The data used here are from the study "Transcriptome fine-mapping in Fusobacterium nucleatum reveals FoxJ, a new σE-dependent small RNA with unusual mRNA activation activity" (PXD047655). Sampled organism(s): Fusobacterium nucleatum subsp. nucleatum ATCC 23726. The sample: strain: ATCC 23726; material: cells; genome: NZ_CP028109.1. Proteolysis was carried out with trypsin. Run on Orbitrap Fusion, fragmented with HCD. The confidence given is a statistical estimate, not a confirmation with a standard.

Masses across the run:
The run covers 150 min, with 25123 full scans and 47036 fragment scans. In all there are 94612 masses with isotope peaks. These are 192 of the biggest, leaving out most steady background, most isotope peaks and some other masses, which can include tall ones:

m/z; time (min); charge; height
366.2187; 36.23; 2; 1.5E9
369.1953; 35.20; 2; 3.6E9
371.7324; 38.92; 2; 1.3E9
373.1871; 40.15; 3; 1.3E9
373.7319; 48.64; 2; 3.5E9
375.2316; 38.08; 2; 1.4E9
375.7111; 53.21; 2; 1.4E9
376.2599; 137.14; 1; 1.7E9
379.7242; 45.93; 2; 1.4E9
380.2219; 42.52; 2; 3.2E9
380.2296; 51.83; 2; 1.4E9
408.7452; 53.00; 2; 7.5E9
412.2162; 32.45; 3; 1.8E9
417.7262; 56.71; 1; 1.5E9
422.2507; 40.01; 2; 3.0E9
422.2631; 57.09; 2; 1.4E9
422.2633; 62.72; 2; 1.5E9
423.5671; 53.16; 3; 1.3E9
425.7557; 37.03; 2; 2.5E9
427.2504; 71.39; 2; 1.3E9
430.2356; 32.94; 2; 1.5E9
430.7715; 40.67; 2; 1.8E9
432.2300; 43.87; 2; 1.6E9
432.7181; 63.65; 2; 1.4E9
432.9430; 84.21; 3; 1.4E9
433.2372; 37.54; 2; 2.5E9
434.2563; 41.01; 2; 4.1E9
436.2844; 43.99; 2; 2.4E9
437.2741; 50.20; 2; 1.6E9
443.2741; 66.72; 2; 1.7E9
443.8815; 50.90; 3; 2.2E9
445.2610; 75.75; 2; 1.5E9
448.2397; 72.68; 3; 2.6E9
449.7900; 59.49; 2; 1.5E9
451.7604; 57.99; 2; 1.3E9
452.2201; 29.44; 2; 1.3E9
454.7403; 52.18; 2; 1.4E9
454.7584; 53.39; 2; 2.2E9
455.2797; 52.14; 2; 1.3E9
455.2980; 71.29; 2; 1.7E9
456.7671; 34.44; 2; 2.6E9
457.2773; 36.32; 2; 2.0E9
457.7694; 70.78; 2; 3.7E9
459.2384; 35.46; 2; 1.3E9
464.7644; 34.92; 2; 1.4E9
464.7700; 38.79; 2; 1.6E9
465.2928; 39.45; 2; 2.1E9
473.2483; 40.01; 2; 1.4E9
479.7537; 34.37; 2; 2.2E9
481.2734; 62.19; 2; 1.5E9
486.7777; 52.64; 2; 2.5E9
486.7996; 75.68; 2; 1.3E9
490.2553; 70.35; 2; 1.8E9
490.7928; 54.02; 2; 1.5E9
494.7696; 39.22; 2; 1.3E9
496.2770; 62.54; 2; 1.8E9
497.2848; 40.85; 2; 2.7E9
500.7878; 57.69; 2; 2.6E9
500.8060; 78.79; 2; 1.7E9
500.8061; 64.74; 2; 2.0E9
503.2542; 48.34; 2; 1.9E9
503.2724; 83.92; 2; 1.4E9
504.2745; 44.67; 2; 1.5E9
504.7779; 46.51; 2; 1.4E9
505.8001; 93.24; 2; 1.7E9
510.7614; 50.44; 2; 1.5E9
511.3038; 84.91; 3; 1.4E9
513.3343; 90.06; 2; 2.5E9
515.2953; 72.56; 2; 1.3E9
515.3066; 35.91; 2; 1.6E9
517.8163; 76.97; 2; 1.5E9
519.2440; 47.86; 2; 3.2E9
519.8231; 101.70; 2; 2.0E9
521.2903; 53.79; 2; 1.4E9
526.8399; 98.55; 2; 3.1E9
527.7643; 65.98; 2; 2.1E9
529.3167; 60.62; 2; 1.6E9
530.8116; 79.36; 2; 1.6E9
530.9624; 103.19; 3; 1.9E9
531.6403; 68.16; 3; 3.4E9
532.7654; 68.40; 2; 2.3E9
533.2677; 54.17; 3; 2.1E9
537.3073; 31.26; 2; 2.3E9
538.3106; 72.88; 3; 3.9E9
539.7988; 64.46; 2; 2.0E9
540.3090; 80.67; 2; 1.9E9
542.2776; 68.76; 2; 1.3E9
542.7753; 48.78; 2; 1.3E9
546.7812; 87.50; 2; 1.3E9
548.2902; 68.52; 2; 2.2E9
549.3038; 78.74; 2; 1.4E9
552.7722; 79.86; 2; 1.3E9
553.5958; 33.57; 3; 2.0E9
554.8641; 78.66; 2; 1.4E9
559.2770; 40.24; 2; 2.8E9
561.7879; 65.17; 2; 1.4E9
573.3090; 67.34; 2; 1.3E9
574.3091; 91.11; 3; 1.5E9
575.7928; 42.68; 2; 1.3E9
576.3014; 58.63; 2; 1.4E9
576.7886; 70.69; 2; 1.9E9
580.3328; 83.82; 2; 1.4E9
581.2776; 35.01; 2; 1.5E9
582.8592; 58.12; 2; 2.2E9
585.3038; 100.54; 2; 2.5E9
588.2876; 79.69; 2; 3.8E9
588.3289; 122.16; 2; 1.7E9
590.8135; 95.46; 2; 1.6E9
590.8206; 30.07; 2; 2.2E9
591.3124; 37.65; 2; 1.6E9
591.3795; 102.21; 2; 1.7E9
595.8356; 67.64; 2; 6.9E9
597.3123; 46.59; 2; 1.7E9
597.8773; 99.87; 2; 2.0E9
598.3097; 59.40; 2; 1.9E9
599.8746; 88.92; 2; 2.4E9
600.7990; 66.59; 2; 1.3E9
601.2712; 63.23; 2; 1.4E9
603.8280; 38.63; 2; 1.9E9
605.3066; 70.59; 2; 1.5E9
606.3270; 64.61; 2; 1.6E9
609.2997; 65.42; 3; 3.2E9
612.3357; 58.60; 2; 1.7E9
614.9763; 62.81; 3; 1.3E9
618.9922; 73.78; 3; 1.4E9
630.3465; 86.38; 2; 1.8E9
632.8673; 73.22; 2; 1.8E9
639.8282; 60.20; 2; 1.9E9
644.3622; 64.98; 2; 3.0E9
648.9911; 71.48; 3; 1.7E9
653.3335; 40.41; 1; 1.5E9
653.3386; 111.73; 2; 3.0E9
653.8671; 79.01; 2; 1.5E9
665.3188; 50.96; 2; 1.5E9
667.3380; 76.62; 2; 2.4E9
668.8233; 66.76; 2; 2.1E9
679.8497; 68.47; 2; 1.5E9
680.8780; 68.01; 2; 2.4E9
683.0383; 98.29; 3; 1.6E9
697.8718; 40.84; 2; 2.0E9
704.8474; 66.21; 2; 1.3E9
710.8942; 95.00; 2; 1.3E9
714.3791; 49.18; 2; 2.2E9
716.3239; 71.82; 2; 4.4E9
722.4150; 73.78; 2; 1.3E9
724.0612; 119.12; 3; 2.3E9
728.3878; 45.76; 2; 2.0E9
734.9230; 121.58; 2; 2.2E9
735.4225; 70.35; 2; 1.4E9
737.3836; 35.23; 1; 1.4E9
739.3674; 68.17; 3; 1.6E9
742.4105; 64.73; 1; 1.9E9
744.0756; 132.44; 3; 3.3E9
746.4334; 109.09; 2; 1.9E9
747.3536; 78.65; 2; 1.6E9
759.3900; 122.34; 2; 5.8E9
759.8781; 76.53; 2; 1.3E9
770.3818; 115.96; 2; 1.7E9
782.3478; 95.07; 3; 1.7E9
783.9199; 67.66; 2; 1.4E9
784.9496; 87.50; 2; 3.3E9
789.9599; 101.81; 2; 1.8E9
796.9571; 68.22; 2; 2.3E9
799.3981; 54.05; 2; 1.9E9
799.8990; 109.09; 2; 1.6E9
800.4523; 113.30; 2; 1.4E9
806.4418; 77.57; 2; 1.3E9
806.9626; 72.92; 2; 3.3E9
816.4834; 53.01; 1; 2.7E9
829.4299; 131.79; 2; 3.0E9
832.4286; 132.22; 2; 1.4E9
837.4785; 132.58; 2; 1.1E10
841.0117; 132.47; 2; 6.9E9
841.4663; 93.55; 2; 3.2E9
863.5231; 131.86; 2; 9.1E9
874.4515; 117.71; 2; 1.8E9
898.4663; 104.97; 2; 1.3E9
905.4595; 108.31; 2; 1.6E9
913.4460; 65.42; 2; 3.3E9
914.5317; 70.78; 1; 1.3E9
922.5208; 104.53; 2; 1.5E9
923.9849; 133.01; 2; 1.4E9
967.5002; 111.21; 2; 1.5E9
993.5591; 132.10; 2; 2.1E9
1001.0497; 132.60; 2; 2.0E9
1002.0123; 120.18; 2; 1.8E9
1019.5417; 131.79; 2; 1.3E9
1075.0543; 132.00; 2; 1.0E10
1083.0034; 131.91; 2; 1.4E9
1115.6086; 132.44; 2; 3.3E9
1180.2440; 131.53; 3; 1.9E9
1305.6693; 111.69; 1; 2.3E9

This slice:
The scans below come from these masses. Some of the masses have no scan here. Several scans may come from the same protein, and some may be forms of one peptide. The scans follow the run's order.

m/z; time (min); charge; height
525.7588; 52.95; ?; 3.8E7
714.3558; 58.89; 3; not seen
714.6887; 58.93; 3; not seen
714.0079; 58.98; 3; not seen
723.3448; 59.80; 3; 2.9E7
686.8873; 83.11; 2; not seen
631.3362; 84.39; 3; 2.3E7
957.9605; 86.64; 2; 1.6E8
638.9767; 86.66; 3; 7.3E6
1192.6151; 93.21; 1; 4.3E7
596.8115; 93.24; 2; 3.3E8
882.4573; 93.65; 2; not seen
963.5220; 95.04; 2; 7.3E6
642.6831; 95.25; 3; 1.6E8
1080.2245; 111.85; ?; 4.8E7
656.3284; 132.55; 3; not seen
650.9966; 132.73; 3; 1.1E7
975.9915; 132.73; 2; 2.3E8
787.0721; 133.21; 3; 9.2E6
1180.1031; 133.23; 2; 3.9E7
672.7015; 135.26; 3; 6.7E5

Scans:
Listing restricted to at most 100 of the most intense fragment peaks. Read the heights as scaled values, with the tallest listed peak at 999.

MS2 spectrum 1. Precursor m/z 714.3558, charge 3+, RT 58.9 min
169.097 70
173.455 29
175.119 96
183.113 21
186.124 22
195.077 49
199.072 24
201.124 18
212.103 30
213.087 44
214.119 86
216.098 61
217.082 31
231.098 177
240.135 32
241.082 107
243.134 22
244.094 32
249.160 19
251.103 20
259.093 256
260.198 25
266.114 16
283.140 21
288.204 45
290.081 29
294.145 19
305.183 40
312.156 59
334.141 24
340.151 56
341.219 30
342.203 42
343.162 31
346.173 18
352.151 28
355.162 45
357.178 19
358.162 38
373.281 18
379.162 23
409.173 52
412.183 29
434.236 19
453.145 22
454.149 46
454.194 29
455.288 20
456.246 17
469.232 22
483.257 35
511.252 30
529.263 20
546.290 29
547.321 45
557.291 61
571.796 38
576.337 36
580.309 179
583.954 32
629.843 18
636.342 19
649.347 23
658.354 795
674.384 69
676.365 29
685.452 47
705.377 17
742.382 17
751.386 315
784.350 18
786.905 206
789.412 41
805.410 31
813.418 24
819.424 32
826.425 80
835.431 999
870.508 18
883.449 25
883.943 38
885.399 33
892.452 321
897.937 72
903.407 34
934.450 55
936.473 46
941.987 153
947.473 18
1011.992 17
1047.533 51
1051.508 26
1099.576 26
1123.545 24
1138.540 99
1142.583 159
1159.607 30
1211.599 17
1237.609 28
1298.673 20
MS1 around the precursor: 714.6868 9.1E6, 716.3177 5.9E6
Candidates:
1. KGDVEN(+0.98)GTTVSDFDKEEIR as its M+1 isotope [leaning, 80%]
2. KGDVENGTTVSDFDKEEIR as its M+2 isotope [doubtful, 10%]
The 1 Da shift has two readings: isotope or deamidation.
Protein: Elongation factor G (fusA, D5REM4)
Fragment annotation, taking the likeliest candidate:
y9	1138.540
y1	175.119
b2-NH3	169.097
y5	674.384
y7	936.473
y2	288.204
y6	789.412
b9	903.407
b9-H2O	885.399
b5-H2O	511.252
y4	546.290
y10	1237.609
y8	1051.508
b2	186.124
b3-H2O	283.140
b5	529.263
b8-H2O	784.350

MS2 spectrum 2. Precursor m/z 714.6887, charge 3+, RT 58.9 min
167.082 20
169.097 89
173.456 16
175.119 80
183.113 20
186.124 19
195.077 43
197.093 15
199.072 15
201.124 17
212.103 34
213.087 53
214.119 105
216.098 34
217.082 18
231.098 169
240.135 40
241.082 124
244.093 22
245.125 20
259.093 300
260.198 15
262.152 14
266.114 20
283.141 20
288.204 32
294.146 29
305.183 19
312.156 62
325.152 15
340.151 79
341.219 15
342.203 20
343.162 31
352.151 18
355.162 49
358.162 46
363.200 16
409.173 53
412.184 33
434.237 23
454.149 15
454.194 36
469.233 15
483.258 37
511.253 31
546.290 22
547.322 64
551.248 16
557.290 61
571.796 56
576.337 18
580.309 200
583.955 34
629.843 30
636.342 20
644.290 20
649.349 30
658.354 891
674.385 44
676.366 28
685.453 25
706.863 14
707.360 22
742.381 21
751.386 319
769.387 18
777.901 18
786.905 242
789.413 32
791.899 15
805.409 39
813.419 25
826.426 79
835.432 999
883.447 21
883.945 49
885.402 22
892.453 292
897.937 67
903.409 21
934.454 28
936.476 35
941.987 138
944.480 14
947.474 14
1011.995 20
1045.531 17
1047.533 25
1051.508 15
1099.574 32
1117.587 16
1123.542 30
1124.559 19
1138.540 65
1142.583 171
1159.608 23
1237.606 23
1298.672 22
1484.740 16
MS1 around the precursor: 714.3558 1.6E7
Candidates:
1. KGDVEN(+0.98)GTTVSDFDKEEIR as its M+2 isotope [fairly confident, 90%]
Protein: Elongation factor G (fusA, D5REM4)
Fragment annotation:
b2-NH3	169.097
y1	175.119
y9	1138.540
y5	674.385
y7	936.476
y2	288.204
y6	789.413
b5-H2O	511.253
y10	1237.606
y4	546.290
b9-H2O	885.402
b9	903.409
b3-H2O	283.141
b6	644.290
b2	186.124
y8	1051.508

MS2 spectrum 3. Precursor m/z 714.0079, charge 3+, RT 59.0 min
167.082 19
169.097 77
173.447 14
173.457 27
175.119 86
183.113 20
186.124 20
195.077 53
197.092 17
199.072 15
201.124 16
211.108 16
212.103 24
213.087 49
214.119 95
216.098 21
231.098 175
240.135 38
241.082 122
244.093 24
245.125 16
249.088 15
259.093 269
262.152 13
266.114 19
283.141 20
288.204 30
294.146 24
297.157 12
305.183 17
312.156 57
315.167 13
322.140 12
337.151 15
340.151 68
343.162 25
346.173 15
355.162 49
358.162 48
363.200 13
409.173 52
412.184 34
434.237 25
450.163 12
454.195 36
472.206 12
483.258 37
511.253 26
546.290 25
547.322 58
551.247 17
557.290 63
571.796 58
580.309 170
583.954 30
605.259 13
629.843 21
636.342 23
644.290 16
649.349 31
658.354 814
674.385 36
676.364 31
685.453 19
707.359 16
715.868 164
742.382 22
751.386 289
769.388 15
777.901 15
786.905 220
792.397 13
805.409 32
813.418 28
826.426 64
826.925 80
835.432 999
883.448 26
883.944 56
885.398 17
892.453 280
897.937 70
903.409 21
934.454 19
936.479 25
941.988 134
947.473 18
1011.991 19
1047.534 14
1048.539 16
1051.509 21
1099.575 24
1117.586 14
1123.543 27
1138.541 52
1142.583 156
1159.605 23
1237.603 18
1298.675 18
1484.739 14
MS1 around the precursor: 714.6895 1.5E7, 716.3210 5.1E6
Candidates:
1. KGDVEN(+0.98)GTTVSDFDKEEIR [fairly confident, 90%]
Protein: Elongation factor G (fusA, D5REM4)
Fragment annotation:
y1	175.119
b2-NH3	169.097
y9	1138.541
y5	674.385
y2	288.204
b5-H2O	511.253
y4	546.290
y7	936.479
b9	903.409
y8	1051.509
b2	186.124
b3-H2O	283.141
y10	1237.603
b9-H2O	885.398
b6	644.290

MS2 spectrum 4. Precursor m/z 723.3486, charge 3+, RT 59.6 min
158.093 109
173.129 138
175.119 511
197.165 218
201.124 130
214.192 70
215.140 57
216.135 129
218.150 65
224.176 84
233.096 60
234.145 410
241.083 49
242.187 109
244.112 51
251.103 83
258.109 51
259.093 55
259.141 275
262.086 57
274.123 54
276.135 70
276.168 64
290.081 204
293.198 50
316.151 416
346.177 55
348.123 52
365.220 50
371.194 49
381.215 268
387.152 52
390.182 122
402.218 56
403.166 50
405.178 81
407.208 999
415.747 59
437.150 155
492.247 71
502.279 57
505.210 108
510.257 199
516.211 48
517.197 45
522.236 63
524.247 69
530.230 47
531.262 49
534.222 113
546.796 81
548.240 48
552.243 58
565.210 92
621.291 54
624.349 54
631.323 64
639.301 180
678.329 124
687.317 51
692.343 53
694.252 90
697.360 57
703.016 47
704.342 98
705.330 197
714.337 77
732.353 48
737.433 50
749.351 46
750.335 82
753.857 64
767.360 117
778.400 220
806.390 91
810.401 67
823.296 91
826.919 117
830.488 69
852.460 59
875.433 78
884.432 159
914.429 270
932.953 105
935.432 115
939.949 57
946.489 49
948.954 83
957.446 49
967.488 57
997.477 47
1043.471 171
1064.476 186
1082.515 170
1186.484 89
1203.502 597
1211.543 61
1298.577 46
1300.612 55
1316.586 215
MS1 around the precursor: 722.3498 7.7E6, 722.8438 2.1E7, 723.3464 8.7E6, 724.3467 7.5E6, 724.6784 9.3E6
Candidates:
1. GDVEN(+0.98)GTTVSDFDKEEIRR [leaning, 70%]
2. anything else [doubtful, 30%]
Protein: Elongation factor G (fusA, D5REM4), if the peptide is right
Fragment annotation:
y1	175.119
y15 2+	884.432
y14 2+	826.919
y1-NH3	158.093
y16 2+	948.954
y8 2+	546.796
y15-H2O 2+	875.433
y6	830.488
y6 2+	415.747
y11 2+	697.360
y16-H2O 2+	939.949

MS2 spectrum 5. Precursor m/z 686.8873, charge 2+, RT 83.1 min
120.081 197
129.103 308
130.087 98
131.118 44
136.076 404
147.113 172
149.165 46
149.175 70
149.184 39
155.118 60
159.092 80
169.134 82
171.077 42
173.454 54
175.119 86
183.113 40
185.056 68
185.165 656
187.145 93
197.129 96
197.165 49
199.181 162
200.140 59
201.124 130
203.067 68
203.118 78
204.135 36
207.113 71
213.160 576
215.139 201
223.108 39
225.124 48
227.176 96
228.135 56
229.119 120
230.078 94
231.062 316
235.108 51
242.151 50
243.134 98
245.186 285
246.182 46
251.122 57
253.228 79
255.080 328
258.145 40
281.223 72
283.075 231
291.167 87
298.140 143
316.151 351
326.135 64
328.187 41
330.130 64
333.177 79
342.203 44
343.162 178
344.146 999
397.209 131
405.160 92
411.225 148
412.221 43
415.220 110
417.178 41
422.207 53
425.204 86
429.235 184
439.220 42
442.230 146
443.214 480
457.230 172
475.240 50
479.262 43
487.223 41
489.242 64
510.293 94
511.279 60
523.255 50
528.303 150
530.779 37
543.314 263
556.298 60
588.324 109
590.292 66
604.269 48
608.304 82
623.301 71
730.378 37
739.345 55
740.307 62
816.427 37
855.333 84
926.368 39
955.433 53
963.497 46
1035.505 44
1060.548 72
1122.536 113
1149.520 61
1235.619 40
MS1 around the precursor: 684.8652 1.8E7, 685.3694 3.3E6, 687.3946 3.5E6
Candidates:
1. KIAPFC(+57.02)IPIGEK [fairly confident, 90%]
Protein: Elongation factor G (fusA, D5REM4)
Fragment annotation:
y3-NH3	316.151
y1-H2O	129.103
y5	543.314
immonium F	120.081
y4-NH3	429.235
y1	147.113
y1-NH3	130.087
y3	333.177
y9	1060.548
y8	963.497
y2-H2O	258.145
y7	816.427
y9 2+	530.779

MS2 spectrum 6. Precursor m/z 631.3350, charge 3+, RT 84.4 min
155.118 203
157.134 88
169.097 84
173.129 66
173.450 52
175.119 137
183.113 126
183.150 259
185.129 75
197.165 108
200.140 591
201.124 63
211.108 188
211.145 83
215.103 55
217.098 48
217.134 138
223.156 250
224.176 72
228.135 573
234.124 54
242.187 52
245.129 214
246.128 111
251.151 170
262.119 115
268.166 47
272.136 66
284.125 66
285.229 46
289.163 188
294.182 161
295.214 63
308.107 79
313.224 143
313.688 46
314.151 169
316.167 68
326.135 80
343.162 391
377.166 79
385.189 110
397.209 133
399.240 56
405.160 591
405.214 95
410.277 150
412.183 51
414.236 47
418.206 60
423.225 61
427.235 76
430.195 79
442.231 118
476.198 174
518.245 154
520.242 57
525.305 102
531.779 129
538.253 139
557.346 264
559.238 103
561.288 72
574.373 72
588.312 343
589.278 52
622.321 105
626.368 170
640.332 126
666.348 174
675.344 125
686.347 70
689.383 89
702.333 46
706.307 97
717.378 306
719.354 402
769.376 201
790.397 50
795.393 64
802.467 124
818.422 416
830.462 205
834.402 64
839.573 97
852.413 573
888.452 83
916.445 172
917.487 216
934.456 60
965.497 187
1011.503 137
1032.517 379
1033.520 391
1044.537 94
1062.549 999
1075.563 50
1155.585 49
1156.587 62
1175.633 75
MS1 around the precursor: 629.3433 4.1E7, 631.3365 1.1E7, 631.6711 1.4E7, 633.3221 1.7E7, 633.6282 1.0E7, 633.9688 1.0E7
Against scan 5, this peptide measures about 519.22 Da heavier. Shifted by that mass, divided by the ion's charge: that scan's y1 to 666.348 (y5 here), y3 to 852.413 (y7 here), y5 to 1062.549 (y9 here), y9 2+ to 790.397 (y13 2+ here).
Candidates:
1. KIAPFC(+57.02)IPIGEKDEFK [fairly confident, 90%]
Protein: Elongation factor G (fusA, D5REM4)
Fragment annotation:
y9	1062.549
int. PFC(+57.02)	405.160
y7	852.413
b6	717.378
b5	557.346
b7	830.462
y8	965.497
int. APFC(+57.02)	476.198
y5	666.348
y2	294.182
int. PFC(+57.02)I	518.245
b4	410.277
b3	313.224
y4	538.253
int. PIGE	397.209
y9 2+	531.779
int. PIGEKD	640.332
a7	802.467
int. PIGEK	525.305
y3-H2O	405.214
y9-H2O	1044.537
a6	689.383
int. GEKD	430.195
y10	1175.633
b2-H2O	224.176
int. APF	316.167
y6	795.393
y7-H2O	834.402
b3-H2O	295.214
y3	423.225
y4-H2O	520.242
b2	242.187
y13 2+	790.397
int. PIG	268.166
a3	285.229

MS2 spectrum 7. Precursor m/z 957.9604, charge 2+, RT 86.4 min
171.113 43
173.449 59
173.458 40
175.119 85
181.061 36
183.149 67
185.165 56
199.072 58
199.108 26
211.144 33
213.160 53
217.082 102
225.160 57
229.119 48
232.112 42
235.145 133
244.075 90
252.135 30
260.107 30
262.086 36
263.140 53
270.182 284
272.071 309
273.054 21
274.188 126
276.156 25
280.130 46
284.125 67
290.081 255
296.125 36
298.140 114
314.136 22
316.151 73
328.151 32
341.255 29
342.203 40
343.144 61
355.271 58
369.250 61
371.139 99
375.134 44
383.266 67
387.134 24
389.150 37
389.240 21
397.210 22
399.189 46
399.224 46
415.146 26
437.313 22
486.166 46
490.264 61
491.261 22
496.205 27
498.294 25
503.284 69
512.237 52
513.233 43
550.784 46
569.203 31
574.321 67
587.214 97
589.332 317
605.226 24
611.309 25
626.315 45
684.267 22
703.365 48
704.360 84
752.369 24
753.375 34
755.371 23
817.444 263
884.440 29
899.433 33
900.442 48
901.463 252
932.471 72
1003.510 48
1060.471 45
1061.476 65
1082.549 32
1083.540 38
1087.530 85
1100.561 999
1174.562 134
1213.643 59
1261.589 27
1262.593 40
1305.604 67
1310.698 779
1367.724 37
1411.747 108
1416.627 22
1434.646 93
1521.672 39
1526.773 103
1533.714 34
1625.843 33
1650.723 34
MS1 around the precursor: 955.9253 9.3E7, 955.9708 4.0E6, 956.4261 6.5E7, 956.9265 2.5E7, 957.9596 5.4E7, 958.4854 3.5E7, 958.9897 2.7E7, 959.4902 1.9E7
Candidates:
1. EC(+57.02)VDTPIPADIDVSEVR [confident, 99%]
Protein: Elongation factor G (fusA, D5REM4)
Fragment annotation:
y10	1100.561
y12	1310.698
y5	589.332
b2-H2O	272.071
y7	817.444
b2	290.081
y2	274.188
int. VDT-H2O	298.140
y13	1411.747
y14	1526.773
int. DT	217.082
b3-H2O	371.139
b5-H2O	587.214
y1	175.119
y6	704.360
int. VDT	316.151
y8	932.471
int. PI-CO	183.149
int. PAD	284.125
y4	490.264
y11	1213.643
int. DT-H2O	199.072
int. PADID	512.237
y9	1003.510
int. DI	229.119
b4-H2O	486.166
y10 2+	550.784
int. C(+57.02)VD	375.134
int. TP-CO	171.113
int. C(+57.02)V-CO	232.112
y10-NH3	1083.540
b3	389.150
int. DTP-H2O	296.125
a2	262.086
y15	1625.843
int. PI	211.144
y10-H2O	1082.549
int. C(+57.02)V	260.107
y16-H2O 2+	884.440
int. TP	199.108
int. PADIDV	611.309
b5	605.226
y14-NH3 2+	755.371
int. DTP	314.136
int. IPAD	397.210
b6-H2O	684.267

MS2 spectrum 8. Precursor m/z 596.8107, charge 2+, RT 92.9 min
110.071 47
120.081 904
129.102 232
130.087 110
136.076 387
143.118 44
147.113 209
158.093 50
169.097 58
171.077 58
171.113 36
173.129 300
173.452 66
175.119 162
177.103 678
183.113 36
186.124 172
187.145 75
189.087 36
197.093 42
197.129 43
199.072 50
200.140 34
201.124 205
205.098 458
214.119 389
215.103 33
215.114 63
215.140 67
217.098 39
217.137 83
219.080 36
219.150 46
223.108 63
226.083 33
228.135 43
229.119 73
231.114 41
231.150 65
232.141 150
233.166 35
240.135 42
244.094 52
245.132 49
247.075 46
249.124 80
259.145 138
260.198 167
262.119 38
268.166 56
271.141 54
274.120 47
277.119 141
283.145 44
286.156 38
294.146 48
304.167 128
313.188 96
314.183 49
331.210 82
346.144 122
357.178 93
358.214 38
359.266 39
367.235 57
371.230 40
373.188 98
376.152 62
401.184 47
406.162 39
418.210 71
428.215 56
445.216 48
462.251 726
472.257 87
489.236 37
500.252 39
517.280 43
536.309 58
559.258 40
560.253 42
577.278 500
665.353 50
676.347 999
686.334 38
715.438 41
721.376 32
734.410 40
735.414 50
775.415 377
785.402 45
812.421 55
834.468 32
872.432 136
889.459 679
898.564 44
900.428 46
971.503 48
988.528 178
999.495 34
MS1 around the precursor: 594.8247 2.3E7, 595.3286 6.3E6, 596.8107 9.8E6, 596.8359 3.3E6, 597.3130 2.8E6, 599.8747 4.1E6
Candidates:
1. GFVNVVDMVGR [confident, 99%]
Protein: Elongation factor G (fusA, D5REM4)
Fragment annotation:
y6	676.347
immonium F	120.081
y4	462.251
y8	889.459
a2	177.103
y5	577.278
b2	205.098
int. VN	214.119
y7	775.415
y9	988.528
int. VN-CO	186.124
y1	175.119
y2	232.141
y8-NH3	872.432
b3	304.167
int. VDM	346.144
int. VNV	313.188
y3	331.210
b4	418.210
y2-NH3	215.114
int. NVVD	428.215
y1-NH3	158.093
y3-NH3	314.183
y9-NH3	971.503
int. VVDM	445.216
b4-NH3	401.184
int. DM	247.075
b5	517.280
y5-NH3	560.253
b5-NH3	500.252
b3-H2O	286.156
int. DM-CO	219.080
int. VD	215.103

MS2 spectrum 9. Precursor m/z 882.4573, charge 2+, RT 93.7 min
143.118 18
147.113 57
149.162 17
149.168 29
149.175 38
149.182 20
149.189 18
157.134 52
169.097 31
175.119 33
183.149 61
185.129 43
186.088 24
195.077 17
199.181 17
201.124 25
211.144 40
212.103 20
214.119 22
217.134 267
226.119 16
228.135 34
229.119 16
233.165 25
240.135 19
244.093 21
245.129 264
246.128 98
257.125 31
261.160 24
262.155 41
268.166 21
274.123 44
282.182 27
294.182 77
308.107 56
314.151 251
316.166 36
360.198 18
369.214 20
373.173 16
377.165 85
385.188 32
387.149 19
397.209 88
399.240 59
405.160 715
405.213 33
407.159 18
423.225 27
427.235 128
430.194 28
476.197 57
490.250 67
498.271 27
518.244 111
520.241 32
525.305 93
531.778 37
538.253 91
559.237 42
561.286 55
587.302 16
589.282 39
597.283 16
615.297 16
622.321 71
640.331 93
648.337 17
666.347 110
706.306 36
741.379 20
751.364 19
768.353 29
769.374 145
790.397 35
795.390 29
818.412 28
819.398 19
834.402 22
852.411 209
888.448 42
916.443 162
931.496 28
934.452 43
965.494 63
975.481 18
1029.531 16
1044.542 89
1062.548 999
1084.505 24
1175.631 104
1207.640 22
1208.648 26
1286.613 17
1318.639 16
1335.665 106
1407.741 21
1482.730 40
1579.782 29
Relative to scan 6, this peptide measures about 128.08 Da lighter. The peaks in common include that scan's y5, y6, y7, y8, y9, y9 2+, y10 and y13 2+. Moved by the same mass: that scan's b6 to 589.282 (b5 here).
Candidates:
1. IAPFC(+57.02)IPIGEKDEFK [confident, 99%]
Protein: Elongation factor G (fusA, D5REM4)
Fragment annotation:
y9	1062.548
int. PFC(+57.02)	405.160
y7	852.411
int. PFC(+57.02)I	518.244
y5	666.347
y11	1335.665
y10	1175.631
int. PIGEK	525.305
int. PIGEKD	640.331
y4	538.253
y9-H2O	1044.542
int. PIGE	397.209
y2	294.182
y8	965.494
int. APFC(+57.02)	476.197
y1	147.113
a5	561.286
a2	157.134
b2	185.129
y12	1482.730
b5	589.282
y9 2+	531.778
int. APF	316.166
y13 2+	790.397
y3-H2O	405.213
y4-H2O	520.241
y6	795.390
y13	1579.782
int. GEKD	430.194
b3	282.182
y3	423.225
b11-H2O	1208.648
y7-H2O	834.402
int. PIG	268.166
y5-H2O	648.337
y11-NH3	1318.639
int. EKD	373.173
int. PFC(+57.02)IP	615.297

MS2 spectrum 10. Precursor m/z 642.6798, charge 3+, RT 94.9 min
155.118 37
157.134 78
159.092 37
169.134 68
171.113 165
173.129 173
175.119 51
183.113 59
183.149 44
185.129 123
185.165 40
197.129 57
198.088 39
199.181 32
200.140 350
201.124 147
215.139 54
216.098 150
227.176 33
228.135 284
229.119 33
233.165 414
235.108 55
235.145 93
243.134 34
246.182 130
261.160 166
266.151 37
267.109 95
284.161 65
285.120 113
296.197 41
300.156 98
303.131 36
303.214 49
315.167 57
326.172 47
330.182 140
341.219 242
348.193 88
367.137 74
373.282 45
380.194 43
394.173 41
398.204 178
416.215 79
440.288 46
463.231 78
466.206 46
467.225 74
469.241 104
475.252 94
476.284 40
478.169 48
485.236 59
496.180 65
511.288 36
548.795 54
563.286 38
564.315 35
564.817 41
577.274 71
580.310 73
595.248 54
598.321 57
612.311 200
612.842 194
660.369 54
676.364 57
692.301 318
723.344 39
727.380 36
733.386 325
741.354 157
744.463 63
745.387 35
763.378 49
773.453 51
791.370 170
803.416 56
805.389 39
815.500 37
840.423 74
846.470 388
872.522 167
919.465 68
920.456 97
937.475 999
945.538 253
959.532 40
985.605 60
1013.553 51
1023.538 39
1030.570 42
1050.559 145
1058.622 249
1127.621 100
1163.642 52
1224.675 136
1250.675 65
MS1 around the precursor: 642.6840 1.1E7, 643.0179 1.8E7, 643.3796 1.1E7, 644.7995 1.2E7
Candidates:
1. IFSINTSLIPVEHNDVK [fairly confident, 90%]
Protein: Elongation factor G (fusA, D5REM4)
Fragment annotation:
y8	937.475
a2	233.165
y13 2+	733.386
int. PVEHND	692.301
y5	612.311
b2	261.160
y6	741.354
y9	1050.559
b3-H2O	330.182
y2	246.182
int. NTS-H2O	285.120
y8 2+	469.241
y8-NH3	920.456
y4	475.252
b3	348.193
int. SINT	416.215
int. PVEH	463.231
int. HND	367.137
y7	840.423
int. PVEHN	577.274
y8-H2O	919.465
y11	1250.675
int. EHND	496.180
b6	676.364
int. SIN	315.167
y10	1163.642
int. PVE	326.172
int. HNDV	466.206
y6-H2O	723.344
int. NTS	303.131
b7-H2O	745.387
Further peaks fit a co-eluting peptide: GIELGAGNSILIK, charge 2, m/z 642.88; its peaks: b2 171.113, b3 300.156, y3 373.282, b7 598.321, y7 744.463, y8 815.500, y9 872.522, y10 985.605

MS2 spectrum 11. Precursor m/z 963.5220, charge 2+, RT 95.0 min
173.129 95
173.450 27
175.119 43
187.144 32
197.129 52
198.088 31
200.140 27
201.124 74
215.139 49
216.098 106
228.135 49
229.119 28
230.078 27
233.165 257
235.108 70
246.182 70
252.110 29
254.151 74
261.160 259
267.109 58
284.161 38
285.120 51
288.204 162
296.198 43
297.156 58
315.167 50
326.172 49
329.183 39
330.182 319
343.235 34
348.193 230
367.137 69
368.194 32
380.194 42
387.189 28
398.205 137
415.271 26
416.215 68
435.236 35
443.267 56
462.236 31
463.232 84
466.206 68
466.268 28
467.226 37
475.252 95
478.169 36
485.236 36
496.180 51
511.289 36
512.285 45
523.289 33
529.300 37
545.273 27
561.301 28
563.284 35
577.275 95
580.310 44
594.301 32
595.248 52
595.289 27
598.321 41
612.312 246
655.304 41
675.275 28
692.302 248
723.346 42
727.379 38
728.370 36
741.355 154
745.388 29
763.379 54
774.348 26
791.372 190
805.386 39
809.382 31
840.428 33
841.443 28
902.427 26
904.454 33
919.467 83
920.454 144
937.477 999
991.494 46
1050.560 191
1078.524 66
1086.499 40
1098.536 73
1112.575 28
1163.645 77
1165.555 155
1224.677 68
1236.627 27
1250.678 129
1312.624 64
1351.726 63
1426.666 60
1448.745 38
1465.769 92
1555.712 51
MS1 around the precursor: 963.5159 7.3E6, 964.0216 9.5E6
Same neutral mass as scan 10, in a different charge state and at about the same time. The peaks in common include that scan's y4, y5, y6, y7, y8, y9, y10 and y11.
Candidates:
1. IFSINTSLIPVEHNDVK [confident, 99%]
Protein: Elongation factor G (fusA, D5REM4)
Fragment annotation:
y8	937.477
b3-H2O	330.182
b2	261.160
a2	233.165
int. PVEHND	692.302
y5	612.312
b3	348.193
y9	1050.560
y6	741.355
y8-NH3	920.454
y11	1250.678
int. NT	216.098
y4	475.252
int. PVEHN	577.275
int. SI-CO	173.129
y13	1465.769
int. PVEH	463.232
y8-H2O	919.467
y10	1163.645
int. SI	201.124
y2	246.182
int. FS	235.108
int. HND	367.137
int. SINT	416.215
int. HNDV	466.206
y12	1351.726
int. EH	267.109
int. SIN-H2O	297.156
b4-H2O	443.267
int. PV	197.129
int. EHND	496.180
int. SIN	315.167
int. IN	228.135
int. PVE	326.172
y6-H2O	723.346
int. INT	329.183
y13-NH3	1448.745
y7	840.428
y5-H2O	594.301
int. FSIN	462.236
int. NT-H2O	198.088
int. HN	252.110
b7-H2O	745.388
int. VE	229.119
int. ND	230.078
int. IN-CO	200.140
y5-NH3	595.289
Further peaks fit a co-eluting peptide: ITGVENFSSAEVMASDLR, charge 2, m/z 963.47; its peaks: y1 175.119, b2 215.139, y2 288.204, y5 561.301, y9 991.494, y10 1078.524, y11 1165.555, y12 1312.624, y13 1426.666, y14 1555.712

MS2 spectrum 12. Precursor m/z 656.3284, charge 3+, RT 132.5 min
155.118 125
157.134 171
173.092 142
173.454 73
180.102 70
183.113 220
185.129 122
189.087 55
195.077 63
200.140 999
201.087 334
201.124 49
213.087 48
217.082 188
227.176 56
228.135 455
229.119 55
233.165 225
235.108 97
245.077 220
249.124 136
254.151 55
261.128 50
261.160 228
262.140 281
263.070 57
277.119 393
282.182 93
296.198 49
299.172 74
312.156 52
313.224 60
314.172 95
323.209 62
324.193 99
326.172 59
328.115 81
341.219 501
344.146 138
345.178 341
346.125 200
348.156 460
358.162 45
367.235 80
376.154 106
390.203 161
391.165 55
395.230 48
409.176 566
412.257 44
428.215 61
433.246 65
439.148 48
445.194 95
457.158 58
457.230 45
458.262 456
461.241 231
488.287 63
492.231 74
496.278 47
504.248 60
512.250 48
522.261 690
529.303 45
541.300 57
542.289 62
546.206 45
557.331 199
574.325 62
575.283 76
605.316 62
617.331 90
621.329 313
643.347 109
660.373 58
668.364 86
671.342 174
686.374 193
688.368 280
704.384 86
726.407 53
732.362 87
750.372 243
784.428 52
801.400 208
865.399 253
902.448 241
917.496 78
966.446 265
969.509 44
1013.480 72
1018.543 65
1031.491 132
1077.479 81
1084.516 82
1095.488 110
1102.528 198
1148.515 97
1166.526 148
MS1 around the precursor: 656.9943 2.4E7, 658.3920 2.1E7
Candidates:
1. NLLFEAIAETDEVLM(+15.99)DK [confident, 99%]
Protein: Elongation factor G (fusA, D5REM4)
Fragment annotation:
a2	200.140
y4	522.261
y3	409.176
b3	341.219
int. FEA	348.156
y4-CH4SO	458.262
b2	228.135
int. FE	277.119
y3-CH4SO	345.178
int. EA	201.087
y5	621.329
y2	262.140
b6	688.368
y8	966.446
y7	865.399
y6	750.372
y8-CH4SO	902.448
int. LFEA	461.241
int. LF	261.160
int. LF-CO	233.165
int. DE	245.077
y7-CH4SO	801.400
int. ETD	346.125
y5-CH4SO	557.331
y10-CH4SO	1102.528
y6-CH4SO	686.374
int. TD	217.082
b6-NH3	671.342
int. AI-CO	157.134
int. LFE	390.203
y10	1166.526
int. EA-CO	173.092
int. DEV	344.146
int. FE-CO	249.124
y9-CH4SO	1031.491
int. AI	185.129
y9	1095.488
int. LM(+15.99)D	376.154
b3-NH3	324.193
y10-H2O	1148.515
int. TDEV	445.194
int. EAI	314.172
b5	617.331
y6-H2O	732.362
y9-H2O	1077.479
int. ETD-H2O	328.115
b4	488.287
b3-H2O	323.209
y4-H2O	504.248
a3	313.224
a6	660.373
int. M(+15.99)D	263.070
int. LL	227.176
y3-H2O	391.165
int. EV	229.119
int. TD-CO	189.087
b7-NH3	784.428
int. LM(+15.99)	261.128
int. EV-CO	201.124
int. DEVL	457.230

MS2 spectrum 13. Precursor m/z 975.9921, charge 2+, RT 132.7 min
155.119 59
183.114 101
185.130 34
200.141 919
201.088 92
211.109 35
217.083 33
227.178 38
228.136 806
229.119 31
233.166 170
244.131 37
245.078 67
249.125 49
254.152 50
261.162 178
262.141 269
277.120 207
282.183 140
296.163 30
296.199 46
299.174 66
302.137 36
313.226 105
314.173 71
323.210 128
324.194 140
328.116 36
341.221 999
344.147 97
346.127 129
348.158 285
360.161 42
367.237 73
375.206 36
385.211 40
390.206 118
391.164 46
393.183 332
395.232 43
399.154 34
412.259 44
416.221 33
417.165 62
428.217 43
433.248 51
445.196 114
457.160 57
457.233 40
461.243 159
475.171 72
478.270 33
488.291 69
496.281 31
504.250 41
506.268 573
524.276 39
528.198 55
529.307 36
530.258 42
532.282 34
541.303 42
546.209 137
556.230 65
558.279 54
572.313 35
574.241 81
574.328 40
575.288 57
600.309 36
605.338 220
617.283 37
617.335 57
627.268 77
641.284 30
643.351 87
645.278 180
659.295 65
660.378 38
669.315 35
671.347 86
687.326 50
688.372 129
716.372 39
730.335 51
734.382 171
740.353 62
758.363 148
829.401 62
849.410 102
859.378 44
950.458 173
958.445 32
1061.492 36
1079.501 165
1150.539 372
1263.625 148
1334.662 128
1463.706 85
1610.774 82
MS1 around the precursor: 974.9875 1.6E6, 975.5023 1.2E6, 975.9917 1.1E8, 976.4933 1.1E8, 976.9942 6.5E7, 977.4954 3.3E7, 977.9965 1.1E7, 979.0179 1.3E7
Relative to scan 12, this peptide measures about 15.99 Da lighter. The peaks in common include that scan's b2, b3, b4, b5, b6 and y2. Moved by the same mass: that scan's y3 to 393.183, y4 to 506.268, y5 to 605.338, y6 to 734.382, y7 to 849.410.
Candidates:
1. NLLFEAIAETDEVLMDK [confident, 99%]
Protein: Elongation factor G (fusA, D5REM4)
Fragment annotation:
b3	341.221
a2	200.141
b2	228.136
y4	506.268
y10	1150.539
y3	393.183
int. FEA	348.158
y2	262.141
y5	605.338
int. FE	277.120
int. LF	261.162
y8	950.458
y6	734.382
int. LF-CO	233.166
y9	1079.501
int. LFEA	461.243
y11	1263.625
b3-NH3	324.194
int. ETD	346.127
b6	688.372
y12	1334.662
b3-H2O	323.210
int. LFE	390.206
int. TDEV	445.196
a3	313.226
y7	849.410
int. DEV	344.147
int. EA	201.088
b6-NH3	671.347
y13	1463.706
y14	1610.774
int. ETDE	475.171
int. EAI	314.173
b4	488.291
int. DE	245.078
int. AETD	417.165
b5	617.335
int. FE-CO	249.125
int. LMD	360.161
int. EAIA	385.211
int. DEVL	457.233
y6-H2O	716.372
a6	660.378
int. LL	227.178
y2-H2O	244.131
int. AET	302.137
y9-H2O	1061.492
int. ETD-H2O	328.116
b5-NH3	600.309
b2-NH3	211.109
int. AI	185.130
int. TD	217.083
int. EV	229.119
int. EAI-H2O	296.163

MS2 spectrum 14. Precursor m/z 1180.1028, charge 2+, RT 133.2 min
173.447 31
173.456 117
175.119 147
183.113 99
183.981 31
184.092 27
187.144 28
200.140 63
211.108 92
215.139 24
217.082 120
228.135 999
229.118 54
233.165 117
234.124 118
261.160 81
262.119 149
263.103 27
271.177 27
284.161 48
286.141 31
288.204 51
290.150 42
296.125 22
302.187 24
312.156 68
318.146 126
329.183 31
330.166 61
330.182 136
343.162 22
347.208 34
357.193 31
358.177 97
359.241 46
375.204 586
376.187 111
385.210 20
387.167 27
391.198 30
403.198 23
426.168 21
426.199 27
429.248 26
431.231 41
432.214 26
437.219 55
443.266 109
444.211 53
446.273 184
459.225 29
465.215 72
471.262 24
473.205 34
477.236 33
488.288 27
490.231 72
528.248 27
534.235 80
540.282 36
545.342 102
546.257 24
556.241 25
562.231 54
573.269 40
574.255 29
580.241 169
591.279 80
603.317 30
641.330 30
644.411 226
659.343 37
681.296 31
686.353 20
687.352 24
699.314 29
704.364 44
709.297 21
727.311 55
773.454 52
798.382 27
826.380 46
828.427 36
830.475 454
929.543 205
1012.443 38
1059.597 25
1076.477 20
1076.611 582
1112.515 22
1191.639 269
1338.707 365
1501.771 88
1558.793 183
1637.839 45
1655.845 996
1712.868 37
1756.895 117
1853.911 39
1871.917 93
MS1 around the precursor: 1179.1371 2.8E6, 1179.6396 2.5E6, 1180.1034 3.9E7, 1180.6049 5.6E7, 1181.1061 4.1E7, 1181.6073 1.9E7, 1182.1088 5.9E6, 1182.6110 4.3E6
Candidates:
1. LNFLDTPGYFDFVGEVVSALR [confident, 99%]
Protein: Elongation factor G (fusA, D5REM4)
Fragment annotation:
b2	228.135
y15	1655.845
b3	375.204
y10	1076.611
y8	830.475
y12	1338.707
y11	1191.639
y6	644.411
y9	929.543
y4	446.273
y14	1558.793
int. PGYFD	580.241
int. NF	262.119
y1	175.119
int. PGY	318.146
int. DT	217.082
int. NF-CO	234.124
int. FL-CO	233.165
y16	1756.895
int. FLD	376.187
y5	545.342
b3-NH3	358.177
y17	1871.917
b2-NH3	211.108
y13	1501.771
int. FL	261.160
int. NFLD	490.231
int. PGYF	465.215
int. LDT-H2O	312.156
a2	200.140
int. LDT	330.166
int. PGYFDF	727.311
int. LD	229.118
y7	773.454
y2	288.204
y3	359.241
y15-H2O	1637.839
b6	704.364
y17-H2O	1853.911
y15 2+	828.427
a3	347.208
int. FLDT	477.236
b3-H2O	357.193
int. VGE	286.141
b5	603.317
b4	488.288
int. FD	263.103
y2-NH3	271.177
y4-NH3	429.248
b4-NH3	471.262
int. YFD	426.168
b6-H2O	686.353
int. VGEV	385.210

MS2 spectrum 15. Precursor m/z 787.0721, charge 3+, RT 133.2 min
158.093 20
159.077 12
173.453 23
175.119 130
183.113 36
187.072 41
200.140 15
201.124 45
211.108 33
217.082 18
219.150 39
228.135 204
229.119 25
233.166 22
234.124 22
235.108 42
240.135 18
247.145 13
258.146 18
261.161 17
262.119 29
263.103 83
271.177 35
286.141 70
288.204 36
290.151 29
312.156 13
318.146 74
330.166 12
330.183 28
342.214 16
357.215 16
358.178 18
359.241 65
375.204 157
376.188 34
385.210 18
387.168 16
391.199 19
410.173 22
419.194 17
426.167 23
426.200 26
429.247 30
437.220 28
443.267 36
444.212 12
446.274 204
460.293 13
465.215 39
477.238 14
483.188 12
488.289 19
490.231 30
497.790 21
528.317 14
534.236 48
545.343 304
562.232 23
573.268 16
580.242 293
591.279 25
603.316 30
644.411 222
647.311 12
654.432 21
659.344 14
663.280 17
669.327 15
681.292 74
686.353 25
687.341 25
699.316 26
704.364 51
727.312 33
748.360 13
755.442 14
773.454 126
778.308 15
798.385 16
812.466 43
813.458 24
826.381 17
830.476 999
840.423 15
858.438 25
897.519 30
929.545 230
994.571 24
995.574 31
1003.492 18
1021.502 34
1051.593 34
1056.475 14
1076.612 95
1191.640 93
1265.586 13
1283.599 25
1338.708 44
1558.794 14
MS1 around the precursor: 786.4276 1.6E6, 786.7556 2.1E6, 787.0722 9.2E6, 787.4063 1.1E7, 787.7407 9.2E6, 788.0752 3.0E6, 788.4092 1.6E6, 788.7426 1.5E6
The same neutral mass as scan 14, in a different charge state and at about the same time. Shared peaks include that scan's y6, y7, y8, y9, y10, y11, y12 and y14.
Candidates:
1. LNFLDTPGYFDFVGEVVSALR [confident, 99%]
Protein: Elongation factor G (fusA, D5REM4)
Fragment annotation:
y8	830.476
y5	545.343
int. PGYFD	580.242
y9	929.545
y6	644.411
y4	446.274
b2	228.135
b3	375.204
y1	175.119
y7	773.454
y10	1076.612
y11	1191.640
int. FD	263.103
int. PGY	318.146
int. VGE	286.141
y3	359.241
b6	704.364
int. LD-CO	201.124
y12	1338.708
y8-H2O	812.466
int. FD-CO	235.108
int. GE	187.072
int. PGYF	465.215
int. FV-CO	219.150
y2	288.204
y2-NH3	271.177
b9	1021.502
int. FLD	376.188
b2-NH3	211.108
int. PGYFDF	727.312
b5	603.316
y4-NH3	429.247
int. NFLD	490.231
int. NF	262.119
b8	858.438
b11	1283.599
int. LD	229.119
b6-H2O	686.353
b6-NH3	687.341
int. YFD	426.167
int. FL-CO	233.166
int. NF-CO	234.124
int. FDF	410.173
y1-NH3	158.093
b4	488.289
int. VGEV	385.210
int. DT	217.082
b9-H2O	1003.492
int. VSA	258.146
b3-NH3	358.178
int. VSA-H2O	240.135
int. FL	261.161
int. TPGY	419.194
y3-NH3	342.214
int. VVSA	357.215
a2	200.140
b8-H2O	840.423
int. FLDT	477.238
y5-NH3	528.317
y14	1558.794
y7-H2O	755.442
int. FV	247.145
int. LDT-H2O	312.156
a4	460.293
b11-H2O	1265.586
int. GYFD	483.188
int. LDT	330.166
int. SA	159.077

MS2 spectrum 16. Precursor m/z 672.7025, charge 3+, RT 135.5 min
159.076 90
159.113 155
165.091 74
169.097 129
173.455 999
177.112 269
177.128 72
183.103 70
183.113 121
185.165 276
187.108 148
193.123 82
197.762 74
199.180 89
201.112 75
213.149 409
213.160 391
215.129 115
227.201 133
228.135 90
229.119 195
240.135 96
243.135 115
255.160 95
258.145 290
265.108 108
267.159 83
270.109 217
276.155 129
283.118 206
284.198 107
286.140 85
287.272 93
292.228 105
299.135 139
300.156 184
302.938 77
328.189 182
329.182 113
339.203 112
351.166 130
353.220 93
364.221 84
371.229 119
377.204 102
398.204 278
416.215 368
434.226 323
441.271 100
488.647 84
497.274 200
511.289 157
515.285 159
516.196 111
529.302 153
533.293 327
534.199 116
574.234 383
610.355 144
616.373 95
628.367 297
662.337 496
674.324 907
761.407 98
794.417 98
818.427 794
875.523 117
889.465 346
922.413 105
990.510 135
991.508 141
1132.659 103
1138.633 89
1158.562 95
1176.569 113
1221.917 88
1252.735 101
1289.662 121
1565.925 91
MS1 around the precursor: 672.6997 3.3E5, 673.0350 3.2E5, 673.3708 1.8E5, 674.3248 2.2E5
Candidates:
1. VSASAVLVLDATAGVEVGTEK [confident, 99%]
Protein: Elongation factor G (fusA, D5REM4)
Fragment annotation:
y8	818.427
y6	662.337
b5	416.215
y9	889.465
y5	533.293
y4	434.226
b7	628.367
b3	258.145
b5-H2O	398.204
b6-H2O	497.274
int. LDA	300.156
int. VLD	328.189
b6	515.285
a2	159.113
b2	187.108
b7-H2O	610.355
y10 M+1	991.508
y10	990.510
y2	276.155
b2-H2O	169.097
y13	1289.662
int. SAVL	371.229
y12	1176.569
int. ASAV	329.182
int. AVL	284.198
y3	377.204
int. LVLD	441.271
y7	761.407
b3-H2O	240.135
y12-H2O	1158.562
int. AGV	228.135
int. GVE	286.140

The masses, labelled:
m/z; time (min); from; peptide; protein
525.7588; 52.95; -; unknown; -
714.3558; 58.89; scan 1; KGDVEN(+0.98)GTTVSDFDKEEIR as its M+1 isotope (uncertain); fusA
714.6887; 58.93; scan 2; KGDVEN(+0.98)GTTVSDFDKEEIR as its M+2 isotope; fusA
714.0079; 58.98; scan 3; KGDVEN(+0.98)GTTVSDFDKEEIR; fusA
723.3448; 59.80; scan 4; GDVEN(+0.98)GTTVSDFDKEEIRR (uncertain); fusA, if the peptide is right
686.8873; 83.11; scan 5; KIAPFC(+57.02)IPIGEK; fusA
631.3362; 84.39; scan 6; KIAPFC(+57.02)IPIGEKDEFK; fusA
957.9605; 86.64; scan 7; EC(+57.02)VDTPIPADIDVSEVR; fusA
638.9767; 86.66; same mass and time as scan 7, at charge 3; EC(+57.02)VDTPIPADIDVSEVR; fusA
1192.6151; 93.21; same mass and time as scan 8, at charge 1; GFVNVVDMVGR; fusA
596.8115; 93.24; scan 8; GFVNVVDMVGR; fusA
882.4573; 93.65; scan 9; IAPFC(+57.02)IPIGEKDEFK; fusA
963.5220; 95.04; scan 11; IFSINTSLIPVEHNDVK; fusA
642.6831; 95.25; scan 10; IFSINTSLIPVEHNDVK; fusA
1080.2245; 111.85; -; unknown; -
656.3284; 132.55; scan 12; NLLFEAIAETDEVLM(+15.99)DK; fusA
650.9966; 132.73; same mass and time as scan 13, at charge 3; NLLFEAIAETDEVLMDK; fusA
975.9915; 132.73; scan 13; NLLFEAIAETDEVLMDK; fusA
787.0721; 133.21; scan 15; LNFLDTPGYFDFVGEVVSALR; fusA
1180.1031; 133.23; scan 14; LNFLDTPGYFDFVGEVVSALR; fusA
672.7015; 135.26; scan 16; VSASAVLVLDATAGVEVGTEK; fusA

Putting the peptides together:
- Scans 1, 2, 3, 5, 6, 7, 8, 9, 10, 11, 12, 13, 14, 15 and 16: 10 peptides of Elongation factor G (fusA, D5REM4). These scans cover residues 41-59, 61-119, 159-185 and 191-224 of its 690 residues. Scan 4 may belong here too.